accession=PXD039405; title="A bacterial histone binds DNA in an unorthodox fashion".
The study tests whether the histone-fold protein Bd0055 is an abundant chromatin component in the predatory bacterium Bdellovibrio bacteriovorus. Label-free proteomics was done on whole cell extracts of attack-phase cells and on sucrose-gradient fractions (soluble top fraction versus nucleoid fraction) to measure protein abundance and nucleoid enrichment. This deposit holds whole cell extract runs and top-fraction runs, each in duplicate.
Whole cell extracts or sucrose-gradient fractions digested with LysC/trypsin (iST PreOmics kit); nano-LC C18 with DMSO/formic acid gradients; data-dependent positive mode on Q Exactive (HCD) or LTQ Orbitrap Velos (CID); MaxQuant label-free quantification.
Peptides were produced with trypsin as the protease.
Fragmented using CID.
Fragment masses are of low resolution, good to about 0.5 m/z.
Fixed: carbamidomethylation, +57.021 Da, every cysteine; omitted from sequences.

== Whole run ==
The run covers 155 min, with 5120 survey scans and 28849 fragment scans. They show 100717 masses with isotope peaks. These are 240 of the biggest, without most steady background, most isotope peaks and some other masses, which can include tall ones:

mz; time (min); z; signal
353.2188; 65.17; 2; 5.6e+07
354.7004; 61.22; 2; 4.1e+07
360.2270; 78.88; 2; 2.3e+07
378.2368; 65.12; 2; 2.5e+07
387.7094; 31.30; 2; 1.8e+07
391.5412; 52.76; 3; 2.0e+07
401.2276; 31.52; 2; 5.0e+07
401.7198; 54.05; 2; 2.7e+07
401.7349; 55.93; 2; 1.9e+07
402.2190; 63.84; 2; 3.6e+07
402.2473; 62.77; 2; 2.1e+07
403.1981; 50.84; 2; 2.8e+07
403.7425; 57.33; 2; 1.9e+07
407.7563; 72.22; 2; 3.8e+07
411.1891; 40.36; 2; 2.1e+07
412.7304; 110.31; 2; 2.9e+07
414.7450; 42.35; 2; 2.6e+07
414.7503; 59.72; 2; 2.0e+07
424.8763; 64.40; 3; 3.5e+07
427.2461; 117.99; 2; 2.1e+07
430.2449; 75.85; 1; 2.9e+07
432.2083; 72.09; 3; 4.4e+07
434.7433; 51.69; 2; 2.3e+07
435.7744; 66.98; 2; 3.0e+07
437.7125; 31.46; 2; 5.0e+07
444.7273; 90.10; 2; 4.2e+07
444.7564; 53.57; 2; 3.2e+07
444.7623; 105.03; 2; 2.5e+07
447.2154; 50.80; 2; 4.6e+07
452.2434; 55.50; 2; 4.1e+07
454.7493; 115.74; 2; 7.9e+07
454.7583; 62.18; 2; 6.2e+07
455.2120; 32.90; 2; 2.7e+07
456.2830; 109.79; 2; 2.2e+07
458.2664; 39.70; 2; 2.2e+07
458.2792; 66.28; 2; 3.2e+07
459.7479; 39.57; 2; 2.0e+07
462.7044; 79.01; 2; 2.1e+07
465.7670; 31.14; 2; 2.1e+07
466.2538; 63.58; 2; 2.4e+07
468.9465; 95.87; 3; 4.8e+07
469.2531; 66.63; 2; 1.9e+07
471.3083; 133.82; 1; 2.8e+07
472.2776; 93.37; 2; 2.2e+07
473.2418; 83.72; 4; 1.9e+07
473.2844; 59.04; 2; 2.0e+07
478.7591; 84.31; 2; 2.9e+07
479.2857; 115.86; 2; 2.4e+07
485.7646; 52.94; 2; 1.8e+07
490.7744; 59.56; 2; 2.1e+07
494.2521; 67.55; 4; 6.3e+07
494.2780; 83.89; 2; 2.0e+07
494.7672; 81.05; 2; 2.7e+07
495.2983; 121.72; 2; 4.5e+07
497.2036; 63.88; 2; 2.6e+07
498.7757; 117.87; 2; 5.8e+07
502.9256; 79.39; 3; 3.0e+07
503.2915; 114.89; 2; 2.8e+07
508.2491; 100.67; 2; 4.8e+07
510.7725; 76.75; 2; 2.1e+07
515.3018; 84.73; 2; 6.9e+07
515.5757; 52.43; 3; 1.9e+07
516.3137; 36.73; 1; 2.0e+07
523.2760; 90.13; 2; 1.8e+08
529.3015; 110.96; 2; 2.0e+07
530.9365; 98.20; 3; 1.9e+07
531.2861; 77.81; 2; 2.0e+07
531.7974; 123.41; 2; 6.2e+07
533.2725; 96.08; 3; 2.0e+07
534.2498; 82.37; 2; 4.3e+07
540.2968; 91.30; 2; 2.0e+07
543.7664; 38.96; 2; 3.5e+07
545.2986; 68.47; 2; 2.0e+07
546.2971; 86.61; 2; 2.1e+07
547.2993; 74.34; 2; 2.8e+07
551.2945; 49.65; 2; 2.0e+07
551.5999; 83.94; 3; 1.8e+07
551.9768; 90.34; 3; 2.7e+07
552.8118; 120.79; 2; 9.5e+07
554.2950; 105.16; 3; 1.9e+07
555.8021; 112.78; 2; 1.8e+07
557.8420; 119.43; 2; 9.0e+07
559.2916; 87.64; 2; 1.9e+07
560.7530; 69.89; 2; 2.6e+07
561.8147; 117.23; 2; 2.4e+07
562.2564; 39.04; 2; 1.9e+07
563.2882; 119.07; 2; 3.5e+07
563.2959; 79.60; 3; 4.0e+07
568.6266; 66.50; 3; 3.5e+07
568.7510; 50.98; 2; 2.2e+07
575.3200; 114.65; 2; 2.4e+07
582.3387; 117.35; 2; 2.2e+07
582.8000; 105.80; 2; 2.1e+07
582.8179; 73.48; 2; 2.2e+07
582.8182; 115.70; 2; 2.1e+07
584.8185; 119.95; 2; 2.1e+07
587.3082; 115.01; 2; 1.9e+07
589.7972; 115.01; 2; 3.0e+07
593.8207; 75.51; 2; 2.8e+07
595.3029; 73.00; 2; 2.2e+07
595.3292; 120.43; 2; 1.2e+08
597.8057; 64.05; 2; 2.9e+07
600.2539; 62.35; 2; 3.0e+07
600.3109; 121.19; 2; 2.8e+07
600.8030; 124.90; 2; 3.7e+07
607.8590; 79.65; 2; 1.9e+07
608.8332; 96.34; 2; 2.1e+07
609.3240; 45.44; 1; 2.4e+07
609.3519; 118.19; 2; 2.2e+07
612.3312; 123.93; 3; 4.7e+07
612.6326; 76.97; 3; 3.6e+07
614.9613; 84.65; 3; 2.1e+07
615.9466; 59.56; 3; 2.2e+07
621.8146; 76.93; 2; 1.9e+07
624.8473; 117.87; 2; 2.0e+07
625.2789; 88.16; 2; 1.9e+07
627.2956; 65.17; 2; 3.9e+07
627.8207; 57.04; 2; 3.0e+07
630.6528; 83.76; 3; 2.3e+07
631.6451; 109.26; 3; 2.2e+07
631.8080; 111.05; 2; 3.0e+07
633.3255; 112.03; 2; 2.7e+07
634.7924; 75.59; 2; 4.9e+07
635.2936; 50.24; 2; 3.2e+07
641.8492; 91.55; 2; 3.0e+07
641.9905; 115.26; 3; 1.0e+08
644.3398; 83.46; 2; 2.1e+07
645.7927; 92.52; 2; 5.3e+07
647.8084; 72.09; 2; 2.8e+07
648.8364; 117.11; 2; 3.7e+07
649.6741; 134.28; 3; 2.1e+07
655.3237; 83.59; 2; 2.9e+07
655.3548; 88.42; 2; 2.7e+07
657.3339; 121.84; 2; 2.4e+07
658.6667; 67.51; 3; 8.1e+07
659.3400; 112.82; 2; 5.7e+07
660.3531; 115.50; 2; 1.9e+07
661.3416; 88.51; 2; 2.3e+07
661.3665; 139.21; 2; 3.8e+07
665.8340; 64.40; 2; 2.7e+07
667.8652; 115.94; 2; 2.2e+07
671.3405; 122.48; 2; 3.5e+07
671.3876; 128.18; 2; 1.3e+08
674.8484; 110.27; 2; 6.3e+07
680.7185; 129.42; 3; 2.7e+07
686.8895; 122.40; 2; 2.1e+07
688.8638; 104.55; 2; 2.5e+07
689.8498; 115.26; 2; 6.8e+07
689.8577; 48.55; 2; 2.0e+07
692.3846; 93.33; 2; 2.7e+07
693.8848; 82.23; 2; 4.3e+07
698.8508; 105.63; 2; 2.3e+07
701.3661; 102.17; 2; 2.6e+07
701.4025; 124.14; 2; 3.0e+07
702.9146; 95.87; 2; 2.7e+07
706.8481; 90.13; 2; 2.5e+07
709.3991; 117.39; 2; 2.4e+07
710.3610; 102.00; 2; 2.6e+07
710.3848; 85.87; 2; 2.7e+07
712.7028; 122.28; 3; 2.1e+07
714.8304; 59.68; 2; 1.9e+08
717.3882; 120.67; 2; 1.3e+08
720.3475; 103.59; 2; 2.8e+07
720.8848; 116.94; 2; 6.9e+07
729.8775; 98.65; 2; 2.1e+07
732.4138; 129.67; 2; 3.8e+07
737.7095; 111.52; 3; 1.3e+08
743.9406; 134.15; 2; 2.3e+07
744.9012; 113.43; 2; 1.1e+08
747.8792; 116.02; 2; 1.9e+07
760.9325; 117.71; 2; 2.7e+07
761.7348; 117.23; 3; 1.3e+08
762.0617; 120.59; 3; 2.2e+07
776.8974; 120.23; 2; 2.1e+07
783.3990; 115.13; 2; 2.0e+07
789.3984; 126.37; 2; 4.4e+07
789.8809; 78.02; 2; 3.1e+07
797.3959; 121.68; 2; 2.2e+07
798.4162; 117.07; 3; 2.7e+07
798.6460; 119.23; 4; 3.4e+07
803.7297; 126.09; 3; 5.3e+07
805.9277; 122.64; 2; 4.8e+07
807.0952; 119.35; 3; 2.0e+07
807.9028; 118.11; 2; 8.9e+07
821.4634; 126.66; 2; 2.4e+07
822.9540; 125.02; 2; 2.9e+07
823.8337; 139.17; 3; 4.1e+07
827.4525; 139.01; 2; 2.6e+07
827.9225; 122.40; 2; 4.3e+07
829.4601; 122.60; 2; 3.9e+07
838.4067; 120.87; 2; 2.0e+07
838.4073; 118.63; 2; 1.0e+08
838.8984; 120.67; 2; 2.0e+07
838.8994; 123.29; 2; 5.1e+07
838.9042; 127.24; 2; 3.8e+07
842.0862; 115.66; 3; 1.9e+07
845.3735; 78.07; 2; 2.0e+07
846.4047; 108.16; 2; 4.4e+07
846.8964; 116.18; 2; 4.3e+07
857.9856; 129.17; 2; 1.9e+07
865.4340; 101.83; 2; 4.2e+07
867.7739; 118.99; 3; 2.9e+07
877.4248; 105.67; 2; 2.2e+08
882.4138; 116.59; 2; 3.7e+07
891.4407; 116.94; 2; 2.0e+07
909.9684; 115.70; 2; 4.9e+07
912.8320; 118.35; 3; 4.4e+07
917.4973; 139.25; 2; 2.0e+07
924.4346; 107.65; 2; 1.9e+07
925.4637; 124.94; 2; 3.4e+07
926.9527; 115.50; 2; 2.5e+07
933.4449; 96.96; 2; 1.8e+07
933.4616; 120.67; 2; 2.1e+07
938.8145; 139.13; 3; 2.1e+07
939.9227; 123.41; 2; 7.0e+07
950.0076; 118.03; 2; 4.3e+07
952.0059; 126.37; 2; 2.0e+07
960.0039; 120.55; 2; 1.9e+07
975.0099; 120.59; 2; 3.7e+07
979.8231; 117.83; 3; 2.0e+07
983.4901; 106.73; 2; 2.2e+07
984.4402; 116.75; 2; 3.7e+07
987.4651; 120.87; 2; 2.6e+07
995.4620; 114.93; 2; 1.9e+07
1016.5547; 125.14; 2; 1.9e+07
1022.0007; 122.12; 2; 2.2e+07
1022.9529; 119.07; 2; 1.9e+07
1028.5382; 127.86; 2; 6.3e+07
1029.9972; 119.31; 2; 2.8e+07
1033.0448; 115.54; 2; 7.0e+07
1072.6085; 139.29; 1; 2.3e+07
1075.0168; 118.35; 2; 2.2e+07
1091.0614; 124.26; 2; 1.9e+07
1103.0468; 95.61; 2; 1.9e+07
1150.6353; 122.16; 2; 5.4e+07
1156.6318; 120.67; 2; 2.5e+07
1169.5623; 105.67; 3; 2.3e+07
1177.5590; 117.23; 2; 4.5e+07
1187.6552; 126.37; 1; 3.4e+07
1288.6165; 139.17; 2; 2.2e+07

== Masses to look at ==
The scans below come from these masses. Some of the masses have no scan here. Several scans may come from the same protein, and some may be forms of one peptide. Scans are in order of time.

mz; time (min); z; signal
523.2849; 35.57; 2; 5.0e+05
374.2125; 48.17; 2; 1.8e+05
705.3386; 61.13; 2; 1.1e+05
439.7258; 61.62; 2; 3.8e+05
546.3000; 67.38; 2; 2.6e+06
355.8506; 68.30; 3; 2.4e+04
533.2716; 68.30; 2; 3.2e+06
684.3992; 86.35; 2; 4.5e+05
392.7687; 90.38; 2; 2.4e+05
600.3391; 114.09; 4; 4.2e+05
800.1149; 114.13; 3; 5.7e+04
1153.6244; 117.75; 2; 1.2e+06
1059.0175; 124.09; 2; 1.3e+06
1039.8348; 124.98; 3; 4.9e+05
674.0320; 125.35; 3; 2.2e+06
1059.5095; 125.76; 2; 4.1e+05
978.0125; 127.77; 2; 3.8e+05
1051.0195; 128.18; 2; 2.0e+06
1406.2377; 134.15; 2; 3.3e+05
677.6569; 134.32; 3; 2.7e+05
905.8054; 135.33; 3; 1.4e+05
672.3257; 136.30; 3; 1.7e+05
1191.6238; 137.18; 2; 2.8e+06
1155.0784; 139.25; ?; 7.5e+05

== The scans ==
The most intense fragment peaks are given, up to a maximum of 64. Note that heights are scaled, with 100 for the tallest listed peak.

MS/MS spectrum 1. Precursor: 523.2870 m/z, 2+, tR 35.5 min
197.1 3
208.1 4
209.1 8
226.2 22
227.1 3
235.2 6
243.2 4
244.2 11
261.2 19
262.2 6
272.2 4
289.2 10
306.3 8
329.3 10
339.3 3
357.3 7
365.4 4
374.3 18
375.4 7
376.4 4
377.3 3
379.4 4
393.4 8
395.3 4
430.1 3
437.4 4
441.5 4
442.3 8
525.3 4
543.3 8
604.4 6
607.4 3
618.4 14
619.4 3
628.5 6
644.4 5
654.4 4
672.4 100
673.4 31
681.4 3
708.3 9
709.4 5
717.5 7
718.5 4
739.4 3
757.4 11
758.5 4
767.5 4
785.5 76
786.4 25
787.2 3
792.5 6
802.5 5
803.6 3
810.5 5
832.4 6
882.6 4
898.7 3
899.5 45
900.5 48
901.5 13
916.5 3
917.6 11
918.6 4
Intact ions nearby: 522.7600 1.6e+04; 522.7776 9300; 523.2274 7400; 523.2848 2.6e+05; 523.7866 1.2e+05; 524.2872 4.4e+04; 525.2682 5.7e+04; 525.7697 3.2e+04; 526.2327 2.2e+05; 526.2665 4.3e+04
Assignment: GRDITEINK
Probability correct: 0.99
Protein: Probable periplasmic serine endoprotease DegP-like (algY, Q6MJH7)
Fragment annotation: b2-NH3 197.1 | y2-NH3 244.2 | y2 261.2 | b3 329.3 | y3-NH3 357.3 | y3 374.3 | b7++ 393.4 | b4 442.3 | b5-H2O 525.3 | b5 543.3 | y5 604.4 | a6 644.4 | b6-H2O 654.4 | b6 672.4 | b6 isotope 673.4 | y6 717.5 | y6 isotope 718.5 | a7 757.4 | b7-H2O 767.5 | b7 785.5 | b7 isotope 786.4 | y7 832.4 | b8 899.5

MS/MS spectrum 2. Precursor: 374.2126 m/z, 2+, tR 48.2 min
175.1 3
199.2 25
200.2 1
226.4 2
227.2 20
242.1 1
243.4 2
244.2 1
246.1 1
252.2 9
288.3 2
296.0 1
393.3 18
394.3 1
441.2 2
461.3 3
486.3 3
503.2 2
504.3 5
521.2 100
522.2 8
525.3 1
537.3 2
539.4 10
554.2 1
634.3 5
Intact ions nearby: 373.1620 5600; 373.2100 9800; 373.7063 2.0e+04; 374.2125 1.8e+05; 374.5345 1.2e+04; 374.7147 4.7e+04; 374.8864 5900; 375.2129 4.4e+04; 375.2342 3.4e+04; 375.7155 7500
Assignment: no confident match

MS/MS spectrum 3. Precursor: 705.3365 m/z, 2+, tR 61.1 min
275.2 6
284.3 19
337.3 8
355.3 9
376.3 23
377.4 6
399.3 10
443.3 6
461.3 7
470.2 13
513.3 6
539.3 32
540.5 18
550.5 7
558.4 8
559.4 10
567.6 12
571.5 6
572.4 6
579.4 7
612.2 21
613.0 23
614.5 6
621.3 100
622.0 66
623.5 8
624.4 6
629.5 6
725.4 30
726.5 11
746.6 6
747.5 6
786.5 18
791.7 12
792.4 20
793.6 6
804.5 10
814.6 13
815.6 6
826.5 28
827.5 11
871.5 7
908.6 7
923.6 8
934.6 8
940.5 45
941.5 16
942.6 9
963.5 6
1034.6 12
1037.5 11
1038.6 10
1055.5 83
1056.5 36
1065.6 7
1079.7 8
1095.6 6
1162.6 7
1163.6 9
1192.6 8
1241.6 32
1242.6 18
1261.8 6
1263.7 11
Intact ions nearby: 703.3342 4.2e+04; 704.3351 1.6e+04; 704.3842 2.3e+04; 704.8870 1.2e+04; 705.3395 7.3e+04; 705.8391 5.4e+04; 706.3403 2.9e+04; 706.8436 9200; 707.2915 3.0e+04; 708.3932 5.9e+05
Assignment: not identified

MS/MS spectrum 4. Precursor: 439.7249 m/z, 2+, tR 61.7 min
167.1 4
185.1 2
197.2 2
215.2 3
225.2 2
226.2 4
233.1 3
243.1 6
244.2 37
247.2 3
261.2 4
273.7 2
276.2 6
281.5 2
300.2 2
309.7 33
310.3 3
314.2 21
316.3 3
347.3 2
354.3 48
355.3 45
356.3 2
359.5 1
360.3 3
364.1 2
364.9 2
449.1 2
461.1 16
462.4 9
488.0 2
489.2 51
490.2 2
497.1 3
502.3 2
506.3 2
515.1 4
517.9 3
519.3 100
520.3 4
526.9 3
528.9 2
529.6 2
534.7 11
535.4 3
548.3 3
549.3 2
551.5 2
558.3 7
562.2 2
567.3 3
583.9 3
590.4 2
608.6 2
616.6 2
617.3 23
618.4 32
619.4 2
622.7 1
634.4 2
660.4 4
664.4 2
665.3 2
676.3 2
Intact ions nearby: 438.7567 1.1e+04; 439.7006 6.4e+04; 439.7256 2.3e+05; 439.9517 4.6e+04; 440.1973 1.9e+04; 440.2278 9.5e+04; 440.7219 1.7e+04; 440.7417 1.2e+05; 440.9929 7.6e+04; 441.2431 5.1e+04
Assignment: unassigned

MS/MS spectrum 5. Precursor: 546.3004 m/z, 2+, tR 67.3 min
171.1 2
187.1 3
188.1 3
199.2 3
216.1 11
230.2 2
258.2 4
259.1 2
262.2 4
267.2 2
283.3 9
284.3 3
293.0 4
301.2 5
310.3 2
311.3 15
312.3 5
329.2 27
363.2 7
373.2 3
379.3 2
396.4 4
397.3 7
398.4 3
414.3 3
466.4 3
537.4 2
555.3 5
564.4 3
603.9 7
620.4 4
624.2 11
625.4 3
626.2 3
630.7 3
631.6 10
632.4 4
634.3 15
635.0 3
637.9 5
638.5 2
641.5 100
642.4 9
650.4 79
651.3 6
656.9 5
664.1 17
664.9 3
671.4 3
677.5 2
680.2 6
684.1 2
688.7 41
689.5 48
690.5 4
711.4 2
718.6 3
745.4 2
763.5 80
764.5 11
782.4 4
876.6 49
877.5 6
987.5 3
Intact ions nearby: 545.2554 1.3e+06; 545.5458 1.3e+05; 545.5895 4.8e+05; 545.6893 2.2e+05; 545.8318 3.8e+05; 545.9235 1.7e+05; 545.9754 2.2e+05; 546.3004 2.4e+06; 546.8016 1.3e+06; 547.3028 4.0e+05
Assignment: NTLLLSSTDK
Probability correct: 0.99
Protein: Uncharacterized protein (Bd2211, Q6ML12)
Fragment annotation: a2 188.1 | b2-NH3 199.2 | b2 216.1 | y2 262.2 | a3 301.2 | b3-H2O 311.3 | b3 329.2 | y3 363.2 | a4 414.3 | b5 555.3 | b6 642.4 | y6 650.4 | y6 isotope 651.3 | b7-H2O 711.4 | y7-H2O 745.4 | y7 763.5 | y7 isotope 764.5 | y8 876.6 | y8 isotope 877.5

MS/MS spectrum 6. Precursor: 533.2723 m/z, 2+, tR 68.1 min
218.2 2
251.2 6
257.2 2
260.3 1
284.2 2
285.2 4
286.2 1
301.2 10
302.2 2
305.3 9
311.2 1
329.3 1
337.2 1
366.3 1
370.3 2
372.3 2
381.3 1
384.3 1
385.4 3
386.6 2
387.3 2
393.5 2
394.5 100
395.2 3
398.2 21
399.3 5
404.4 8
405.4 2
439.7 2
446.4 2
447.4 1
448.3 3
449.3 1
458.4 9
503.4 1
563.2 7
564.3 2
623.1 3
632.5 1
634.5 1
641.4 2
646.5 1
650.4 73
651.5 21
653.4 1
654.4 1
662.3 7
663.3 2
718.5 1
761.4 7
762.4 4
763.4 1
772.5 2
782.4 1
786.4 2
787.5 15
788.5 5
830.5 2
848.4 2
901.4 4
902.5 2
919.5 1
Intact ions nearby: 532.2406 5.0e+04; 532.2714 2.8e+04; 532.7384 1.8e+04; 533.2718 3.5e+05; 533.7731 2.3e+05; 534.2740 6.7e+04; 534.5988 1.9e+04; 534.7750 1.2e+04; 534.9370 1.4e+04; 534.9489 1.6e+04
Assignment: DYHFVVSAK
Probability correct: 0.99
Protein: Uncharacterized protein (Bd2211, Q6ML12)
Fragment annotation: a2 251.2 | y3 305.3 | y7-H2O++ 385.4 | y7++ 394.5 | b3-H2O 398.2 | b3-H2O isotope 399.3 | y4 404.4 | y4 isotope 405.4 | b4 563.2 | b4 isotope 564.3 | y6 650.4 | y6 isotope 651.5 | b5 662.3 | b5 isotope 663.3 | b6 761.4 | b6 isotope 762.4 | y7 787.5 | y7 isotope 788.5 | b7-H2O 830.5 | b8-H2O 901.4 | b8-H2O isotope 902.5

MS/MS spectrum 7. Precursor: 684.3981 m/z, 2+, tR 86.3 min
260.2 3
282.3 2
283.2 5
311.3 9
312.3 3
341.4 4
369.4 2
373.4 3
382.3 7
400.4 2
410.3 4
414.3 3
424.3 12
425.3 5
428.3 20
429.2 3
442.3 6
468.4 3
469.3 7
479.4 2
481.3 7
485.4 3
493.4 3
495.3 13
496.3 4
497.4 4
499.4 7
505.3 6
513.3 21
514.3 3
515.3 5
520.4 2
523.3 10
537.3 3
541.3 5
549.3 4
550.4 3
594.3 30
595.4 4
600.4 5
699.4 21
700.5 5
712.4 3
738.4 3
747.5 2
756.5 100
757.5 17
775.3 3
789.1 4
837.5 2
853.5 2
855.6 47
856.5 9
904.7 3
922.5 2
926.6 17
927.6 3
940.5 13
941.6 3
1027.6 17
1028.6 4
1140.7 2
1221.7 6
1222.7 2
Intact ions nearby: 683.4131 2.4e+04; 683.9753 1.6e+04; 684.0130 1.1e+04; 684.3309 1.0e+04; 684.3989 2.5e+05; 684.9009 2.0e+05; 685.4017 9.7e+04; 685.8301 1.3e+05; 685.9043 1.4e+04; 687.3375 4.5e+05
Assignment: GAVITAVSPGSPALK
Probability correct: 0.99
Protein: Probable periplasmic serine endoprotease DegP-like (algY, Q6MJH7)
Fragment annotation: y2 260.2 | b4 341.4 | y4-H2O 410.3 | a5 414.3 | b5-H2O 424.3 | y4 428.3 | y4 isotope 429.2 | b5 442.3 | a6 485.4 | b6-H2O 495.3 | y5-H2O 497.4 | b6 513.3 | y5 515.3 | b7-H2O 594.3 | b7-H2O isotope 595.4 | b8 699.4 | b8 isotope 700.5 | y8-H2O 738.4 | y8 756.5 | y8 isotope 757.5 | y9-H2O 837.5 | b10 853.5 | y9 855.6 | y9 isotope 856.5 | b11-H2O 922.5 | y10 926.6 | y10 isotope 927.6 | b11 940.5 | b11 isotope 941.6 | y11 1027.6 | y11 isotope 1028.6 | y12 1140.7

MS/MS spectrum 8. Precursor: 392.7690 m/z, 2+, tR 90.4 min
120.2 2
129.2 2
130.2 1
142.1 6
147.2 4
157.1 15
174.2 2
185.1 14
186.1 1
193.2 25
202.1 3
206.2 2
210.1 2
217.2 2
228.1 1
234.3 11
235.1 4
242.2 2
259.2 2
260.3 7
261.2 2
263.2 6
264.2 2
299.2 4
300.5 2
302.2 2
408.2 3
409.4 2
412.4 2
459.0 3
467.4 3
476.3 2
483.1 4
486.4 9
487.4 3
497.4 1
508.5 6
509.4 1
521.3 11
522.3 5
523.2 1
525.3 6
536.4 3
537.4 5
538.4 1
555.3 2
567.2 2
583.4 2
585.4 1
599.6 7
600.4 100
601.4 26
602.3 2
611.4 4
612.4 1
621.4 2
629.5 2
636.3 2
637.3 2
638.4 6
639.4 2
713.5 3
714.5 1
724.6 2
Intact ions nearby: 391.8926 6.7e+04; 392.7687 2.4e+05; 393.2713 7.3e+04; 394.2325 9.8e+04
Assignment: AINLILK
Probability correct: 0.90
Competing matches: ALNILLK 0.10
The I/L forms fit the peaks equally well.
Protein: Acyltransferase family protein (Bd2895, Q6MJ88)
Fragment annotation (first sequence): y1 147.2 | a2 157.1 | b2 185.1 | y2 260.3 | b3 299.2 | b4 412.4 | y4 486.4 | y4 isotope 487.4 | b5 525.3 | y5-NH3 583.4 | y5 600.4 | y5 isotope 601.4 | b6-NH3 621.4 | b6 638.4 | b6 isotope 639.4 | y6 713.5 | y6 isotope 714.5

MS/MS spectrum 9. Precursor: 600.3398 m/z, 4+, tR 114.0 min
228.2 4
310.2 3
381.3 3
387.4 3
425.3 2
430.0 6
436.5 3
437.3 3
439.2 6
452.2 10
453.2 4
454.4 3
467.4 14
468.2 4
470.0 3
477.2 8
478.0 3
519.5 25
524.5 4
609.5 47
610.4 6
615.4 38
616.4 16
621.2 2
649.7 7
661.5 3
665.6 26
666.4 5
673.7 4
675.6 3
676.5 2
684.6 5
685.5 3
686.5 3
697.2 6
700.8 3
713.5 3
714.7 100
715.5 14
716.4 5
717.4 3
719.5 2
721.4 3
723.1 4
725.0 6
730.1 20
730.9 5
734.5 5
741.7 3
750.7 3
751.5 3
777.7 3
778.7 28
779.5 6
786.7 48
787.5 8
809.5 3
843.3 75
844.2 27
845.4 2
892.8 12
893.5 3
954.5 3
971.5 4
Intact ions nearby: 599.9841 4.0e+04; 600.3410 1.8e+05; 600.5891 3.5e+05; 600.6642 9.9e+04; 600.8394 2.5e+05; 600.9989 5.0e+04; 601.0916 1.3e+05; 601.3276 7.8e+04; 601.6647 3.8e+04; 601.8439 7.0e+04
Assignment: LILHVGPVHPPGPIQEVYAAYK
Probability correct: 0.99
Protein: Acyltransferase family protein (Bd2895, Q6MJ88)
Fragment annotation: y2 310.2 | y4 452.2 | y4 isotope 453.2 | b4 477.2 | b4 isotope 478.0 | b15+++ 519.5 | b12++ 609.5 | y5 615.4 | y5 isotope 616.4 | b14++ 714.7 | b15++ 778.7 | y7 843.3 | y7 isotope 844.2 | b17++ 892.8 | y8 971.5

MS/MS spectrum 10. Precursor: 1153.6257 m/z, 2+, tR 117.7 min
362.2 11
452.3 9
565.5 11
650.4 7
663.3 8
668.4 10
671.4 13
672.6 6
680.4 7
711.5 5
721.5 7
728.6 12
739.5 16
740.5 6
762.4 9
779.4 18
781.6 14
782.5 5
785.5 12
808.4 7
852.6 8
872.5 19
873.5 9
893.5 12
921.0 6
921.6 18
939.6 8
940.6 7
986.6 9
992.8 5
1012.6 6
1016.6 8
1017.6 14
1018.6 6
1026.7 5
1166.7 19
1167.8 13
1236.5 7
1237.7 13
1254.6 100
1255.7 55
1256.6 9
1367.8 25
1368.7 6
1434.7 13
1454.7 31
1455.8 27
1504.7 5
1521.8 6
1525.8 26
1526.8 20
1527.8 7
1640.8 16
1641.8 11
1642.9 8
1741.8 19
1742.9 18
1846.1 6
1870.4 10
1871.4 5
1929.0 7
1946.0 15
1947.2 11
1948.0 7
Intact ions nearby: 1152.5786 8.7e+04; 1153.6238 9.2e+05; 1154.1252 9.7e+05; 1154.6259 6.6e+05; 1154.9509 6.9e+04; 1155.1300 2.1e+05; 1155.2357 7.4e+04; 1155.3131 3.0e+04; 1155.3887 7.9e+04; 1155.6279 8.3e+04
Assignment: IPLLQTDASINPGNSGGPLVNTK
Probability correct: 0.70
Competing matches: IPLIQTDASINPGNSGGPLVNTK 0.30
The I/L forms fit the peaks equally well.
Protein: Probable periplasmic serine endoprotease DegP-like (algY, Q6MJH7)
Fragment annotation (first sequence): y3 362.2 | b5 565.5 | y6 671.4 | y6 isotope 672.6 | y7-NH3 711.5 | b7 781.6 | b7 isotope 782.5 | y8 785.5 | b8 852.6 | y9 872.5 | y9 isotope 873.5 | b9-H2O 921.6 | b9 939.6 | y10 986.6 | b11 1166.7 | b11 isotope 1167.8 | y13-H2O 1236.5 | y13-NH3 1237.7 | y13 1254.6 | y13 isotope 1255.7 | y14 1367.8 | y14 isotope 1368.7 | b14 1434.7 | y15 1454.7 | y15 isotope 1455.8 | b15-NH3 1504.7 | b15 1521.8 | y16 1525.8 | y16 isotope 1526.8 | y17 1640.8 | y17 isotope 1641.8 | y18 1741.8 | y18 isotope 1742.9 | b19 1846.1

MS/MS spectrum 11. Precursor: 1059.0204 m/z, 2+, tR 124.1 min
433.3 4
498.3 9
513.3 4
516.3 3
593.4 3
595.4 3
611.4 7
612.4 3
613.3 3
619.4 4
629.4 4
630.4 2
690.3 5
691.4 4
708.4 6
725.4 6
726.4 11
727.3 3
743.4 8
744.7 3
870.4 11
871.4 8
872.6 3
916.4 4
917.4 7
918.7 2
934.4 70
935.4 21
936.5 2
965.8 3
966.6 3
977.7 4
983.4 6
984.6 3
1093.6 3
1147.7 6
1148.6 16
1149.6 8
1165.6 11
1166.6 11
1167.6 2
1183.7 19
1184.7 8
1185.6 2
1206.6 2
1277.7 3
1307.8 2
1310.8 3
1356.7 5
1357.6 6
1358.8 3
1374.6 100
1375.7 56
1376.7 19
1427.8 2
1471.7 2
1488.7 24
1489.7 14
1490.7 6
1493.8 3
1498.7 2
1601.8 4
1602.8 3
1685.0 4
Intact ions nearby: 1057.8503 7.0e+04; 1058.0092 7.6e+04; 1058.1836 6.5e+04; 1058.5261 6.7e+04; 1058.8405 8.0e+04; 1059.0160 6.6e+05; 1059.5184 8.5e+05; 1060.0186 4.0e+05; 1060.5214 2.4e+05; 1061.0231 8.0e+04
Assignment: SVSELLNPETLPM[Oxidation]AWDNGK
Probability correct: 0.99
Protein: Uncharacterized protein (Bd2211, Q6ML12)
Fragment annotation: y4 433.3 | b5-H2O 498.3 | b5 516.3 | b6-H2O 611.4 | y5 619.4 | b6 629.4 | y6 690.3 | b7-H2O 725.4 | b7-NH3 726.4 | b7-NH3 isotope 727.3 | b7 743.4 | y8-H2O 916.4 | y8-NH3 917.4 | y8 934.4 | y8 isotope 935.4 | y10 1148.6 | y10 isotope 1149.6 | b11-H2O 1165.6 | b11 1183.7 | b11 isotope 1184.7 | y11 1277.7 | y12-H2O 1356.7 | y12-NH3 1357.6 | y12-NH3 isotope 1358.8 | y12 1374.6 | y12 isotope 1375.7 | b13 1427.8 | y13-NH3 1471.7 | y13 1488.7 | y13 isotope 1489.7 | b14 1498.7 | y14 1601.8 | y14 isotope 1602.8 | b15 1685.0

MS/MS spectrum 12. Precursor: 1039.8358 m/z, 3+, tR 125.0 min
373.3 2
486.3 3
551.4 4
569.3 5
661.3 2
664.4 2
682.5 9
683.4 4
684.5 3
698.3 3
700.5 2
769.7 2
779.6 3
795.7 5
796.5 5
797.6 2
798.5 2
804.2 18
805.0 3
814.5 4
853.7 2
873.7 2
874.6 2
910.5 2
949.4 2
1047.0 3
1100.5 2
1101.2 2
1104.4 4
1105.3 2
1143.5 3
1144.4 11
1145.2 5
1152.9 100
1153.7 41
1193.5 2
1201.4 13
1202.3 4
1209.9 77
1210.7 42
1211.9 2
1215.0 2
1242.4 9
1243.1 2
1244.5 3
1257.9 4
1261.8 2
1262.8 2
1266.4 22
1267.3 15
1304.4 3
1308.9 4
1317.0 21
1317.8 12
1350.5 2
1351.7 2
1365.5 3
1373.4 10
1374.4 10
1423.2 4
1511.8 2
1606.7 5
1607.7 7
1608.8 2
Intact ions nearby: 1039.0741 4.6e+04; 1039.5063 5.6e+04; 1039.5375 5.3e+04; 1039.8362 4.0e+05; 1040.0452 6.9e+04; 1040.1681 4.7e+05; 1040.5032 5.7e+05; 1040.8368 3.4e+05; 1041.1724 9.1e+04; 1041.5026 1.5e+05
Assignment: SWVLTINPDAFPAVPVEEKPHEPDNDSN
Probability correct: 0.90
Protein: Acyltransferase family protein (Bd2895, Q6MJ88)
Fragment annotation: b3 373.3 | b4 486.3 | y6 661.3 | b6-H2O 682.5 | b6-H2O isotope 683.4 | b6 700.5 | y14++ 804.2 | b7 814.5 | y20++ 1104.4 | y21-NH3++ 1144.4 | y21++ 1152.9 | y22++ 1209.9 | b11 1244.5 | y23++ 1266.4 | y24++ 1317.0 | y25++ 1373.4 | b14 1511.8 | y14 1606.7

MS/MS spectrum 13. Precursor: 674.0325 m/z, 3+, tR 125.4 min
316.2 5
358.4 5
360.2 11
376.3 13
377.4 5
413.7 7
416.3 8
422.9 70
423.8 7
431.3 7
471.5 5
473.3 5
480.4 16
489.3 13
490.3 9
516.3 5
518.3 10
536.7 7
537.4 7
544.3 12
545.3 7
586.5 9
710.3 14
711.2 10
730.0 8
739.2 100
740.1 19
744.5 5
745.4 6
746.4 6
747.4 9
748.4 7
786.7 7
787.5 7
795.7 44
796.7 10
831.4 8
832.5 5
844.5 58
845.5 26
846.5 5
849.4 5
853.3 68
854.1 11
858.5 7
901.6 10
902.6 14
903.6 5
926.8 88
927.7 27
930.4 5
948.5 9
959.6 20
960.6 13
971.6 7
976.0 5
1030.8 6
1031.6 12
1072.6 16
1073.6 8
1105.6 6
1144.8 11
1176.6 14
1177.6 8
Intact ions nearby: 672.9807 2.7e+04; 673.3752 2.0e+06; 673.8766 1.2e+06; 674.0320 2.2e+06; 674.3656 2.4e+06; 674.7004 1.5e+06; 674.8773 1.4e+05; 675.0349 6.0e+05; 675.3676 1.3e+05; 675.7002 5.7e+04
Assignment: APFDLGFTVIDPTTELRK
Probability correct: 0.99
Protein: Probable periplasmic serine endoprotease DegP-like (algY, Q6MJH7)
Fragment annotation: b3 316.2 | y3 416.3 | y7++ 422.9 | b4 431.3 | y8++ 480.4 | a5 516.3 | y9++ 536.7 | b5 544.3 | y10++ 586.5 | y12++ 710.3 | y13++ 739.2 | y6 747.4 | y14++ 795.7 | b8-H2O 831.4 | b8-H2O isotope 832.5 | y7 844.5 | y7 isotope 845.5 | b8 849.4 | y15++ 853.3 | y16++ 926.8 | b9 948.5 | y8 959.6 | y8 isotope 960.6 | y9 1072.6 | y9 isotope 1073.6 | b11 1176.6 | b11 isotope 1177.6

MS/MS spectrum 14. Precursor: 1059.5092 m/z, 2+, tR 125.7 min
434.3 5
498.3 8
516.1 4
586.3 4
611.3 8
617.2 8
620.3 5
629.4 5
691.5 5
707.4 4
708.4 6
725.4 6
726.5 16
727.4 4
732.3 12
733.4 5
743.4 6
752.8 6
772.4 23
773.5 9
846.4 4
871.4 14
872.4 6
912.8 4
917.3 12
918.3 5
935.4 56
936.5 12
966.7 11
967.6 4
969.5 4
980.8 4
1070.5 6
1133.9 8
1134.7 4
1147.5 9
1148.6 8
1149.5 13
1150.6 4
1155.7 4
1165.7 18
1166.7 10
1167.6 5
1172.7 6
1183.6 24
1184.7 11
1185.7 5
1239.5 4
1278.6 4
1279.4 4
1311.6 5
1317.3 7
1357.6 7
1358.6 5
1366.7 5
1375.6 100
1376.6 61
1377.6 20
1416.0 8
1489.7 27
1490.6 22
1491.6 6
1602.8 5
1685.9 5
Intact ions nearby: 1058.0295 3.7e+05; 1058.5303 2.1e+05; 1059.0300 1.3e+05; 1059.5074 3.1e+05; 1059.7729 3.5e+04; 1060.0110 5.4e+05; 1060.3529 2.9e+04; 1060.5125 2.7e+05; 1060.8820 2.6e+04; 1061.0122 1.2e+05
Compared with scan 11, the neutral mass is about 0.98 Da heavier. Shared peaks include scan 11's b6, b7 and b11.
Assignment: SVSELLNPETLPM[Oxidation]AWDN[Deamidated]GK
Probability correct: 0.90
Protein: Uncharacterized protein (Bd2211, Q6ML12)
Fragment annotation: y4 434.3 | b5-H2O 498.3 | b6-H2O 611.3 | y5 620.3 | b6 629.4 | y6 691.5 | b7-H2O 725.4 | b7-NH3 726.5 | b7-NH3 isotope 727.4 | b7 743.4 | y8-H2O 917.3 | y8 935.4 | y8 isotope 936.5 | y17++ 966.7 | b9 969.5 | b10 1070.5 | y10 1149.5 | y10 isotope 1150.6 | a11 1155.7 | b11-H2O 1165.7 | b11-H2O isotope 1166.7 | b11 1183.6 | b11 isotope 1184.7 | y11 1278.6 | y12-H2O 1357.6 | y12 1375.6 | y12 isotope 1376.6 | y13 1489.7 | y13 isotope 1490.6 | y14 1602.8

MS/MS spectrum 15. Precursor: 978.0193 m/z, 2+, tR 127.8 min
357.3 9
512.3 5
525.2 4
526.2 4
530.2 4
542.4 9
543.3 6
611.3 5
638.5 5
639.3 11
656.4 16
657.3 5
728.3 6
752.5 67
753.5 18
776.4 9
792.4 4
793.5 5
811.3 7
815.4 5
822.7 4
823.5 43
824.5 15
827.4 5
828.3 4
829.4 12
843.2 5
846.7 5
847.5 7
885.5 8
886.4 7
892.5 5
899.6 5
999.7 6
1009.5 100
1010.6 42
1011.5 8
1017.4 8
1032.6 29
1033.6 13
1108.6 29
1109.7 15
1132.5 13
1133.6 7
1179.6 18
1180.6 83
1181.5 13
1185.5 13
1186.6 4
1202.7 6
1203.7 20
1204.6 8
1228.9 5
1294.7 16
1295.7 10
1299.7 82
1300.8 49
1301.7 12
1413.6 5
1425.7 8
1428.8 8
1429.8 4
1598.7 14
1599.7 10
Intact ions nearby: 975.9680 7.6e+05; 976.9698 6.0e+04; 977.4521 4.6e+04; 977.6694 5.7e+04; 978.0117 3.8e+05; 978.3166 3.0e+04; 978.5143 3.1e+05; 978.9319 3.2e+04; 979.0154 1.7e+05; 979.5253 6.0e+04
Assignment: TSLDLMDAVADAPIGQPIK
Probability correct: 0.99
Protein: Probable periplasmic serine endoprotease DegP-like (algY, Q6MJH7)
Fragment annotation: y3 357.3 | b5-H2O 512.3 | y5-NH3 525.2 | b5 530.2 | y5 542.4 | y6-NH3 638.5 | y7 752.5 | y7 isotope 753.5 | b7 776.4 | y8 823.5 | y8 isotope 824.5 | y16++ 827.4 | b8-H2O 829.4 | b8 847.5 | y10 1009.5 | y10 isotope 1010.6 | b10 1017.4 | y11 1108.6 | y11 isotope 1109.7 | b11 1132.5 | b11 isotope 1133.6 | y12 1179.6 | b12-H2O 1185.5 | b12-H2O isotope 1186.6 | b12 1203.7 | b12 isotope 1204.6 | y13 1294.7 | y13 isotope 1295.7 | b14 1413.6 | y14 1425.7 | b16 1598.7 | b16 isotope 1599.7

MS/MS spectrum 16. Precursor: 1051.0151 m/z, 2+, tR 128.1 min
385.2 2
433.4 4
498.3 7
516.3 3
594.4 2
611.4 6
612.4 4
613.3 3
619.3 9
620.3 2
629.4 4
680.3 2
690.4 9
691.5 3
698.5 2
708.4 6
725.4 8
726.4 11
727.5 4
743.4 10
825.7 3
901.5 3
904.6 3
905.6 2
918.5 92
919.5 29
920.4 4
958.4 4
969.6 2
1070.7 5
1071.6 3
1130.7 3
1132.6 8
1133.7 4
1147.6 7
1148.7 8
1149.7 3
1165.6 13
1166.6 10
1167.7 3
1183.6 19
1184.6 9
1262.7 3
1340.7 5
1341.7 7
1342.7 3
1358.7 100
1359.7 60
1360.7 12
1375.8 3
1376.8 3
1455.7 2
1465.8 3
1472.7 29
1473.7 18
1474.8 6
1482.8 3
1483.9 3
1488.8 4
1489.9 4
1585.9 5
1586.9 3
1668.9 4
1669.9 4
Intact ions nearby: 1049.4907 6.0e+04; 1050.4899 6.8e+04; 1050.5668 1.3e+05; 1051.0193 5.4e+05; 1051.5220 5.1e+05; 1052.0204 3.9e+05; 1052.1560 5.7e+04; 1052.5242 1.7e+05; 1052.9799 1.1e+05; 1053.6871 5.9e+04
Relative to scan 11, this peptide measures about 16.01 Da lighter. Shared peaks include scan 11's b5, b6, b7, b11, y4, y5 and y6. Moved by the same mass: scan 11's b14 to 1482.8, b15 to 1668.9, y8 to 918.5, y10 to 1132.6, y12 to 1358.7.
Assignment: SVSELLNPETLPMAWDNGK
Probability correct: 0.99
Protein: Uncharacterized protein (Bd2211, Q6ML12)
Fragment annotation: b4-H2O 385.2 | y4 433.4 | b5-H2O 498.3 | b5 516.3 | b6-H2O 611.4 | y5 619.3 | y5 isotope 620.3 | b6 629.4 | y6 690.4 | y6 isotope 691.5 | b7-H2O 725.4 | b7-NH3 726.4 | b7-NH3 isotope 727.5 | b7 743.4 | y8-NH3 901.5 | y8 918.5 | y8 isotope 919.5 | b9 969.6 | b10 1070.7 | b10 isotope 1071.6 | y10 1132.6 | y10 isotope 1133.7 | b11-H2O 1165.6 | b11 1183.6 | b11 isotope 1184.6 | b12-H2O 1262.7 | y12-H2O 1340.7 | y12-NH3 1341.7 | y12-NH3 isotope 1342.7 | y12 1358.7 | y12 isotope 1359.7 | y13-NH3 1455.7 | b14-NH3 1465.8 | y13 1472.7 | y13 isotope 1473.7 | b14 1482.8 | b14 isotope 1483.9 | y14 1585.9 | y14 isotope 1586.9 | b15 1668.9 | b15 isotope 1669.9

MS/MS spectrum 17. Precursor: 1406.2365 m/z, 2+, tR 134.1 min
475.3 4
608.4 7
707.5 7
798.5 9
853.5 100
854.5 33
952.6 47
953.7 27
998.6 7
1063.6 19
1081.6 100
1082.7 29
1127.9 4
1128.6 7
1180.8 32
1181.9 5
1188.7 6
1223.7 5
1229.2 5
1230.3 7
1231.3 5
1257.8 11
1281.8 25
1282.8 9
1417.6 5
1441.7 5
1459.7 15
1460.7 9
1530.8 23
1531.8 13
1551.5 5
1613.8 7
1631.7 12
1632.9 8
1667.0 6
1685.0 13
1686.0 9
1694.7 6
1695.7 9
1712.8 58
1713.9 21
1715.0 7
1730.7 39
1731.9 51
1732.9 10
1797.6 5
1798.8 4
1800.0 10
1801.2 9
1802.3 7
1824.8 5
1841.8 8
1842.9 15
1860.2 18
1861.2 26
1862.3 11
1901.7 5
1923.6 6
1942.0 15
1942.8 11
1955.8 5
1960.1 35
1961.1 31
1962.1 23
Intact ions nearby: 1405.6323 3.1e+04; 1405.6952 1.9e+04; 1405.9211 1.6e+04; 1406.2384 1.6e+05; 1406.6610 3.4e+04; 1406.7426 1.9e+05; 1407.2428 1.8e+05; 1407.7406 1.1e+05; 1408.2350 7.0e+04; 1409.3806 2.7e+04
Assignment: unknown

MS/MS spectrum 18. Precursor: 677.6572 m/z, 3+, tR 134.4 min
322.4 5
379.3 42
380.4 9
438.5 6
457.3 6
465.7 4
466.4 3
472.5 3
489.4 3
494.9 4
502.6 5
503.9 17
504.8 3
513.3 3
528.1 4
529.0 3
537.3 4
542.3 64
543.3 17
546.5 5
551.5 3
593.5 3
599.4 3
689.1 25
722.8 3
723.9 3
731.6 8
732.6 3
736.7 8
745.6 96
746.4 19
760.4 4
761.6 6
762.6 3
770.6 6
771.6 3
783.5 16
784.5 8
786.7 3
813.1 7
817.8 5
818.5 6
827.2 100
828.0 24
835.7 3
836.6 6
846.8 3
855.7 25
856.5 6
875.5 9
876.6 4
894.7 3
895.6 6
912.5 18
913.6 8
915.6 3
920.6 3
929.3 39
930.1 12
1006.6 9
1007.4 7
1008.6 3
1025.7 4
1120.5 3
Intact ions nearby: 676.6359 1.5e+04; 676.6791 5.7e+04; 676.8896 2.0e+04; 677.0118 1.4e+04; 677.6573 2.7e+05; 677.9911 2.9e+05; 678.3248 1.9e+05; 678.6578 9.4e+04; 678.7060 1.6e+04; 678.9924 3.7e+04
Assignment: M[Oxidation]RDPMLDMLEQLYGFR
Probability correct: 0.50
Competing matches: MRDPM[Oxidation]LDMLEQLYGFR 0.45
The doubt is over which residue is modified.
Protein: Probable periplasmic serine endoprotease DegP-like (algY, Q6MJH7)
Fragment annotation (first sequence): y2 322.4 | y3 379.3 | y3 isotope 380.4 | b8++ 503.9 | y4 542.3 | y4 isotope 543.3 | b11++ 689.1 | b12++ 745.6 | b6 760.4 | y6 783.5 | y6 isotope 784.5 | b13++ 827.2 | b14++ or y14-H2O++ 855.7 | b7 875.5 | b7 isotope 876.6 | y7 912.5 | y7 isotope 913.6 | b15++ 929.3 | b8 1006.6 | b8 isotope 1007.4 | y8 1025.7

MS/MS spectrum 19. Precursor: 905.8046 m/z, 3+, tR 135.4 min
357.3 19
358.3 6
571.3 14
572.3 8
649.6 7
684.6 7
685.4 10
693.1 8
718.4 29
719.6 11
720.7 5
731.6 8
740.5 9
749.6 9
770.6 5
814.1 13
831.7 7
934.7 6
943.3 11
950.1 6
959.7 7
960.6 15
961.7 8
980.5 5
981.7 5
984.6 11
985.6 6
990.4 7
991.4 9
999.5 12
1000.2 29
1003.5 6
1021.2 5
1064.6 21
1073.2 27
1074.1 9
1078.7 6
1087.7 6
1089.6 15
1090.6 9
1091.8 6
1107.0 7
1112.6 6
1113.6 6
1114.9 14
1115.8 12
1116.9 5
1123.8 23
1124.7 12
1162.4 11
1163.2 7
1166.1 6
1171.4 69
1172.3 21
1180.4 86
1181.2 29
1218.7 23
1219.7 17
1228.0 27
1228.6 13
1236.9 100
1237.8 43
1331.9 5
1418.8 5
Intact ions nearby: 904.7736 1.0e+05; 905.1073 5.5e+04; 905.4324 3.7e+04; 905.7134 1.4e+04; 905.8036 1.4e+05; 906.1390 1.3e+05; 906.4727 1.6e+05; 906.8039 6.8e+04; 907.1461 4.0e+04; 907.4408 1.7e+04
Assignment: SAFHELIGEQGQSLEEELFTILPK
Probability correct: 0.99
Protein: Uncharacterized protein (Bd1960, Q6MLP7)
Fragment annotation: y3 357.3 | y3 isotope 358.3 | y5 571.3 | b12++ 649.6 | b6 685.4 | b13++ 693.1 | y6 718.4 | y6 isotope 719.6 | b14-H2O++ 740.5 | b14++ 749.6 | b15++ 814.1 | y7 831.7 | b17++ 943.3 | y17++ 959.7 | y8 960.6 | y8 isotope 961.7 | b9 984.6 | b9 isotope 985.6 | b18++ 999.5 | y9 1089.6 | y9 isotope 1090.6 | b10 1112.6 | b20-H2O++ or b20-NH3++ 1114.9 | b20++ 1123.8 | b21-H2O++ 1171.4 | b21++ 1180.4 | y10 1218.7 | y10 isotope 1219.7 | b22++ 1236.9 | y11 1331.9 | y12 1418.8

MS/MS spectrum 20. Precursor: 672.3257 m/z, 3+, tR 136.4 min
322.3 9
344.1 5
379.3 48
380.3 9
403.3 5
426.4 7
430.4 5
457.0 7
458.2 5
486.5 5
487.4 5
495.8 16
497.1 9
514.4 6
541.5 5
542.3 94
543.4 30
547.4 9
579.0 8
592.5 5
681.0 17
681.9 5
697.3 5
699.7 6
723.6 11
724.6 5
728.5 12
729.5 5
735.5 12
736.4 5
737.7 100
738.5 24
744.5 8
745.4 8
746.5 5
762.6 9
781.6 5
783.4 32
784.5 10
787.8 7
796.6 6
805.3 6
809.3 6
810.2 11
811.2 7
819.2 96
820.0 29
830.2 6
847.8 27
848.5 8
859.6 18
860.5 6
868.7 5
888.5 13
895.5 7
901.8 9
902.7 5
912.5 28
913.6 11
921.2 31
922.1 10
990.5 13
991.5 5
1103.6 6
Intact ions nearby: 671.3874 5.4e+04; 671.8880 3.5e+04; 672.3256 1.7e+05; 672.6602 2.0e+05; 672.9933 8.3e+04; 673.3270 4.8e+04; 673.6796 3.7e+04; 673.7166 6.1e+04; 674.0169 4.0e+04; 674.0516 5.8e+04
Assignment: MRDPMLDMLEQLYGFR
Probability correct: 0.99
Protein: Probable periplasmic serine endoprotease DegP-like (algY, Q6MJH7)
Fragment annotation: y2 322.3 | y3 379.3 | y3 isotope 380.3 | b3 403.3 | b7++ 430.4 | b8++ 495.8 | y4 542.3 | y4 isotope 543.4 | y9++ 579.0 | b11++ 681.0 | b12-H2O++ 728.5 | b12++ 737.7 | b6 744.5 | y6 783.4 | y6 isotope 784.5 | b13++ 819.2 | b14++ 847.8 | b7 859.6 | b7 isotope 860.5 | y7-NH3 895.5 | y7 912.5 | y7 isotope 913.6 | b15++ 921.2 | b8 990.5 | b8 isotope 991.5 | b9 1103.6

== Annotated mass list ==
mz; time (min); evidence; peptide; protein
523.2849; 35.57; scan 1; GRDITEINK; algY
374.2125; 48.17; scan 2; unknown; -
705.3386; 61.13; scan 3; unknown; -
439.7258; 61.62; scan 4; unknown; -
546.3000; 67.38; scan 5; NTLLLSSTDK; Uncharacterized protein (Q6ML12)
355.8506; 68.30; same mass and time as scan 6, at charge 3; DYHFVVSAK; Uncharacterized protein (Q6ML12)
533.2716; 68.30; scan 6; DYHFVVSAK; Uncharacterized protein (Q6ML12)
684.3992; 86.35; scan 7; GAVITAVSPGSPALK; algY
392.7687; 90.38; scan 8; AINLILK; Acyltransferase family protein (Q6MJ88)
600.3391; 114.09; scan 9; LILHVGPVHPPGPIQEVYAAYK; Acyltransferase family protein (Q6MJ88)
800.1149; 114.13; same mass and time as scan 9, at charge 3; LILHVGPVHPPGPIQEVYAAYK; Acyltransferase family protein (Q6MJ88)
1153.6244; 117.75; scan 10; IPLLQTDASINPGNSGGPLVNTK (I or L uncertain); algY
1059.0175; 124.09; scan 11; SVSELLNPETLPM[Oxidation]AWDNGK; Uncharacterized protein (Q6ML12)
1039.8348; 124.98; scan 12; SWVLTINPDAFPAVPVEEKPHEPDNDSN; Acyltransferase family protein (Q6MJ88)
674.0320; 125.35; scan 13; APFDLGFTVIDPTTELRK; algY
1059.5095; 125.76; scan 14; SVSELLNPETLPM[Oxidation]AWDN[Deamidated]GK; Uncharacterized protein (Q6ML12)
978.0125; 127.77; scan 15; TSLDLMDAVADAPIGQPIK; algY
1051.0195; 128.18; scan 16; SVSELLNPETLPMAWDNGK; Uncharacterized protein (Q6ML12)
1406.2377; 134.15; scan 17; unknown; -
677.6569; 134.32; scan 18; M[Oxidation]RDPMLDMLEQLYGFR (site uncertain); algY
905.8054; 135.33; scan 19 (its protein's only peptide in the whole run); SAFHELIGEQGQSLEEELFTILPK; Uncharacterized protein (Q6MLP7) (rests on one peptide)
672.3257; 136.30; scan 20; MRDPMLDMLEQLYGFR; algY
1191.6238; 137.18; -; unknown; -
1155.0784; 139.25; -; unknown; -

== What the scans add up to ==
- Scans 1, 7, 10, 13, 15, 18 and 20: 6 peptides of Probable periplasmic serine endoprotease DegP-like (algY, Q6MJH7). These scans cover residues 68-83, 199-230, 296-310, 329-347 and 385-402 of its 474 residues.
- Scans 5, 6, 11, 14 and 16: 3 peptides of Uncharacterized protein (Bd2211, Q6ML12). These scans cover residues 45-54, 79-97 and 145-153 of its 153 residues.
- Scans 8, 9 and 12: 3 peptides of Acyltransferase family protein (Bd2895, Q6MJ88). These scans cover residues 135-141 and 207-256 of its 256 residues.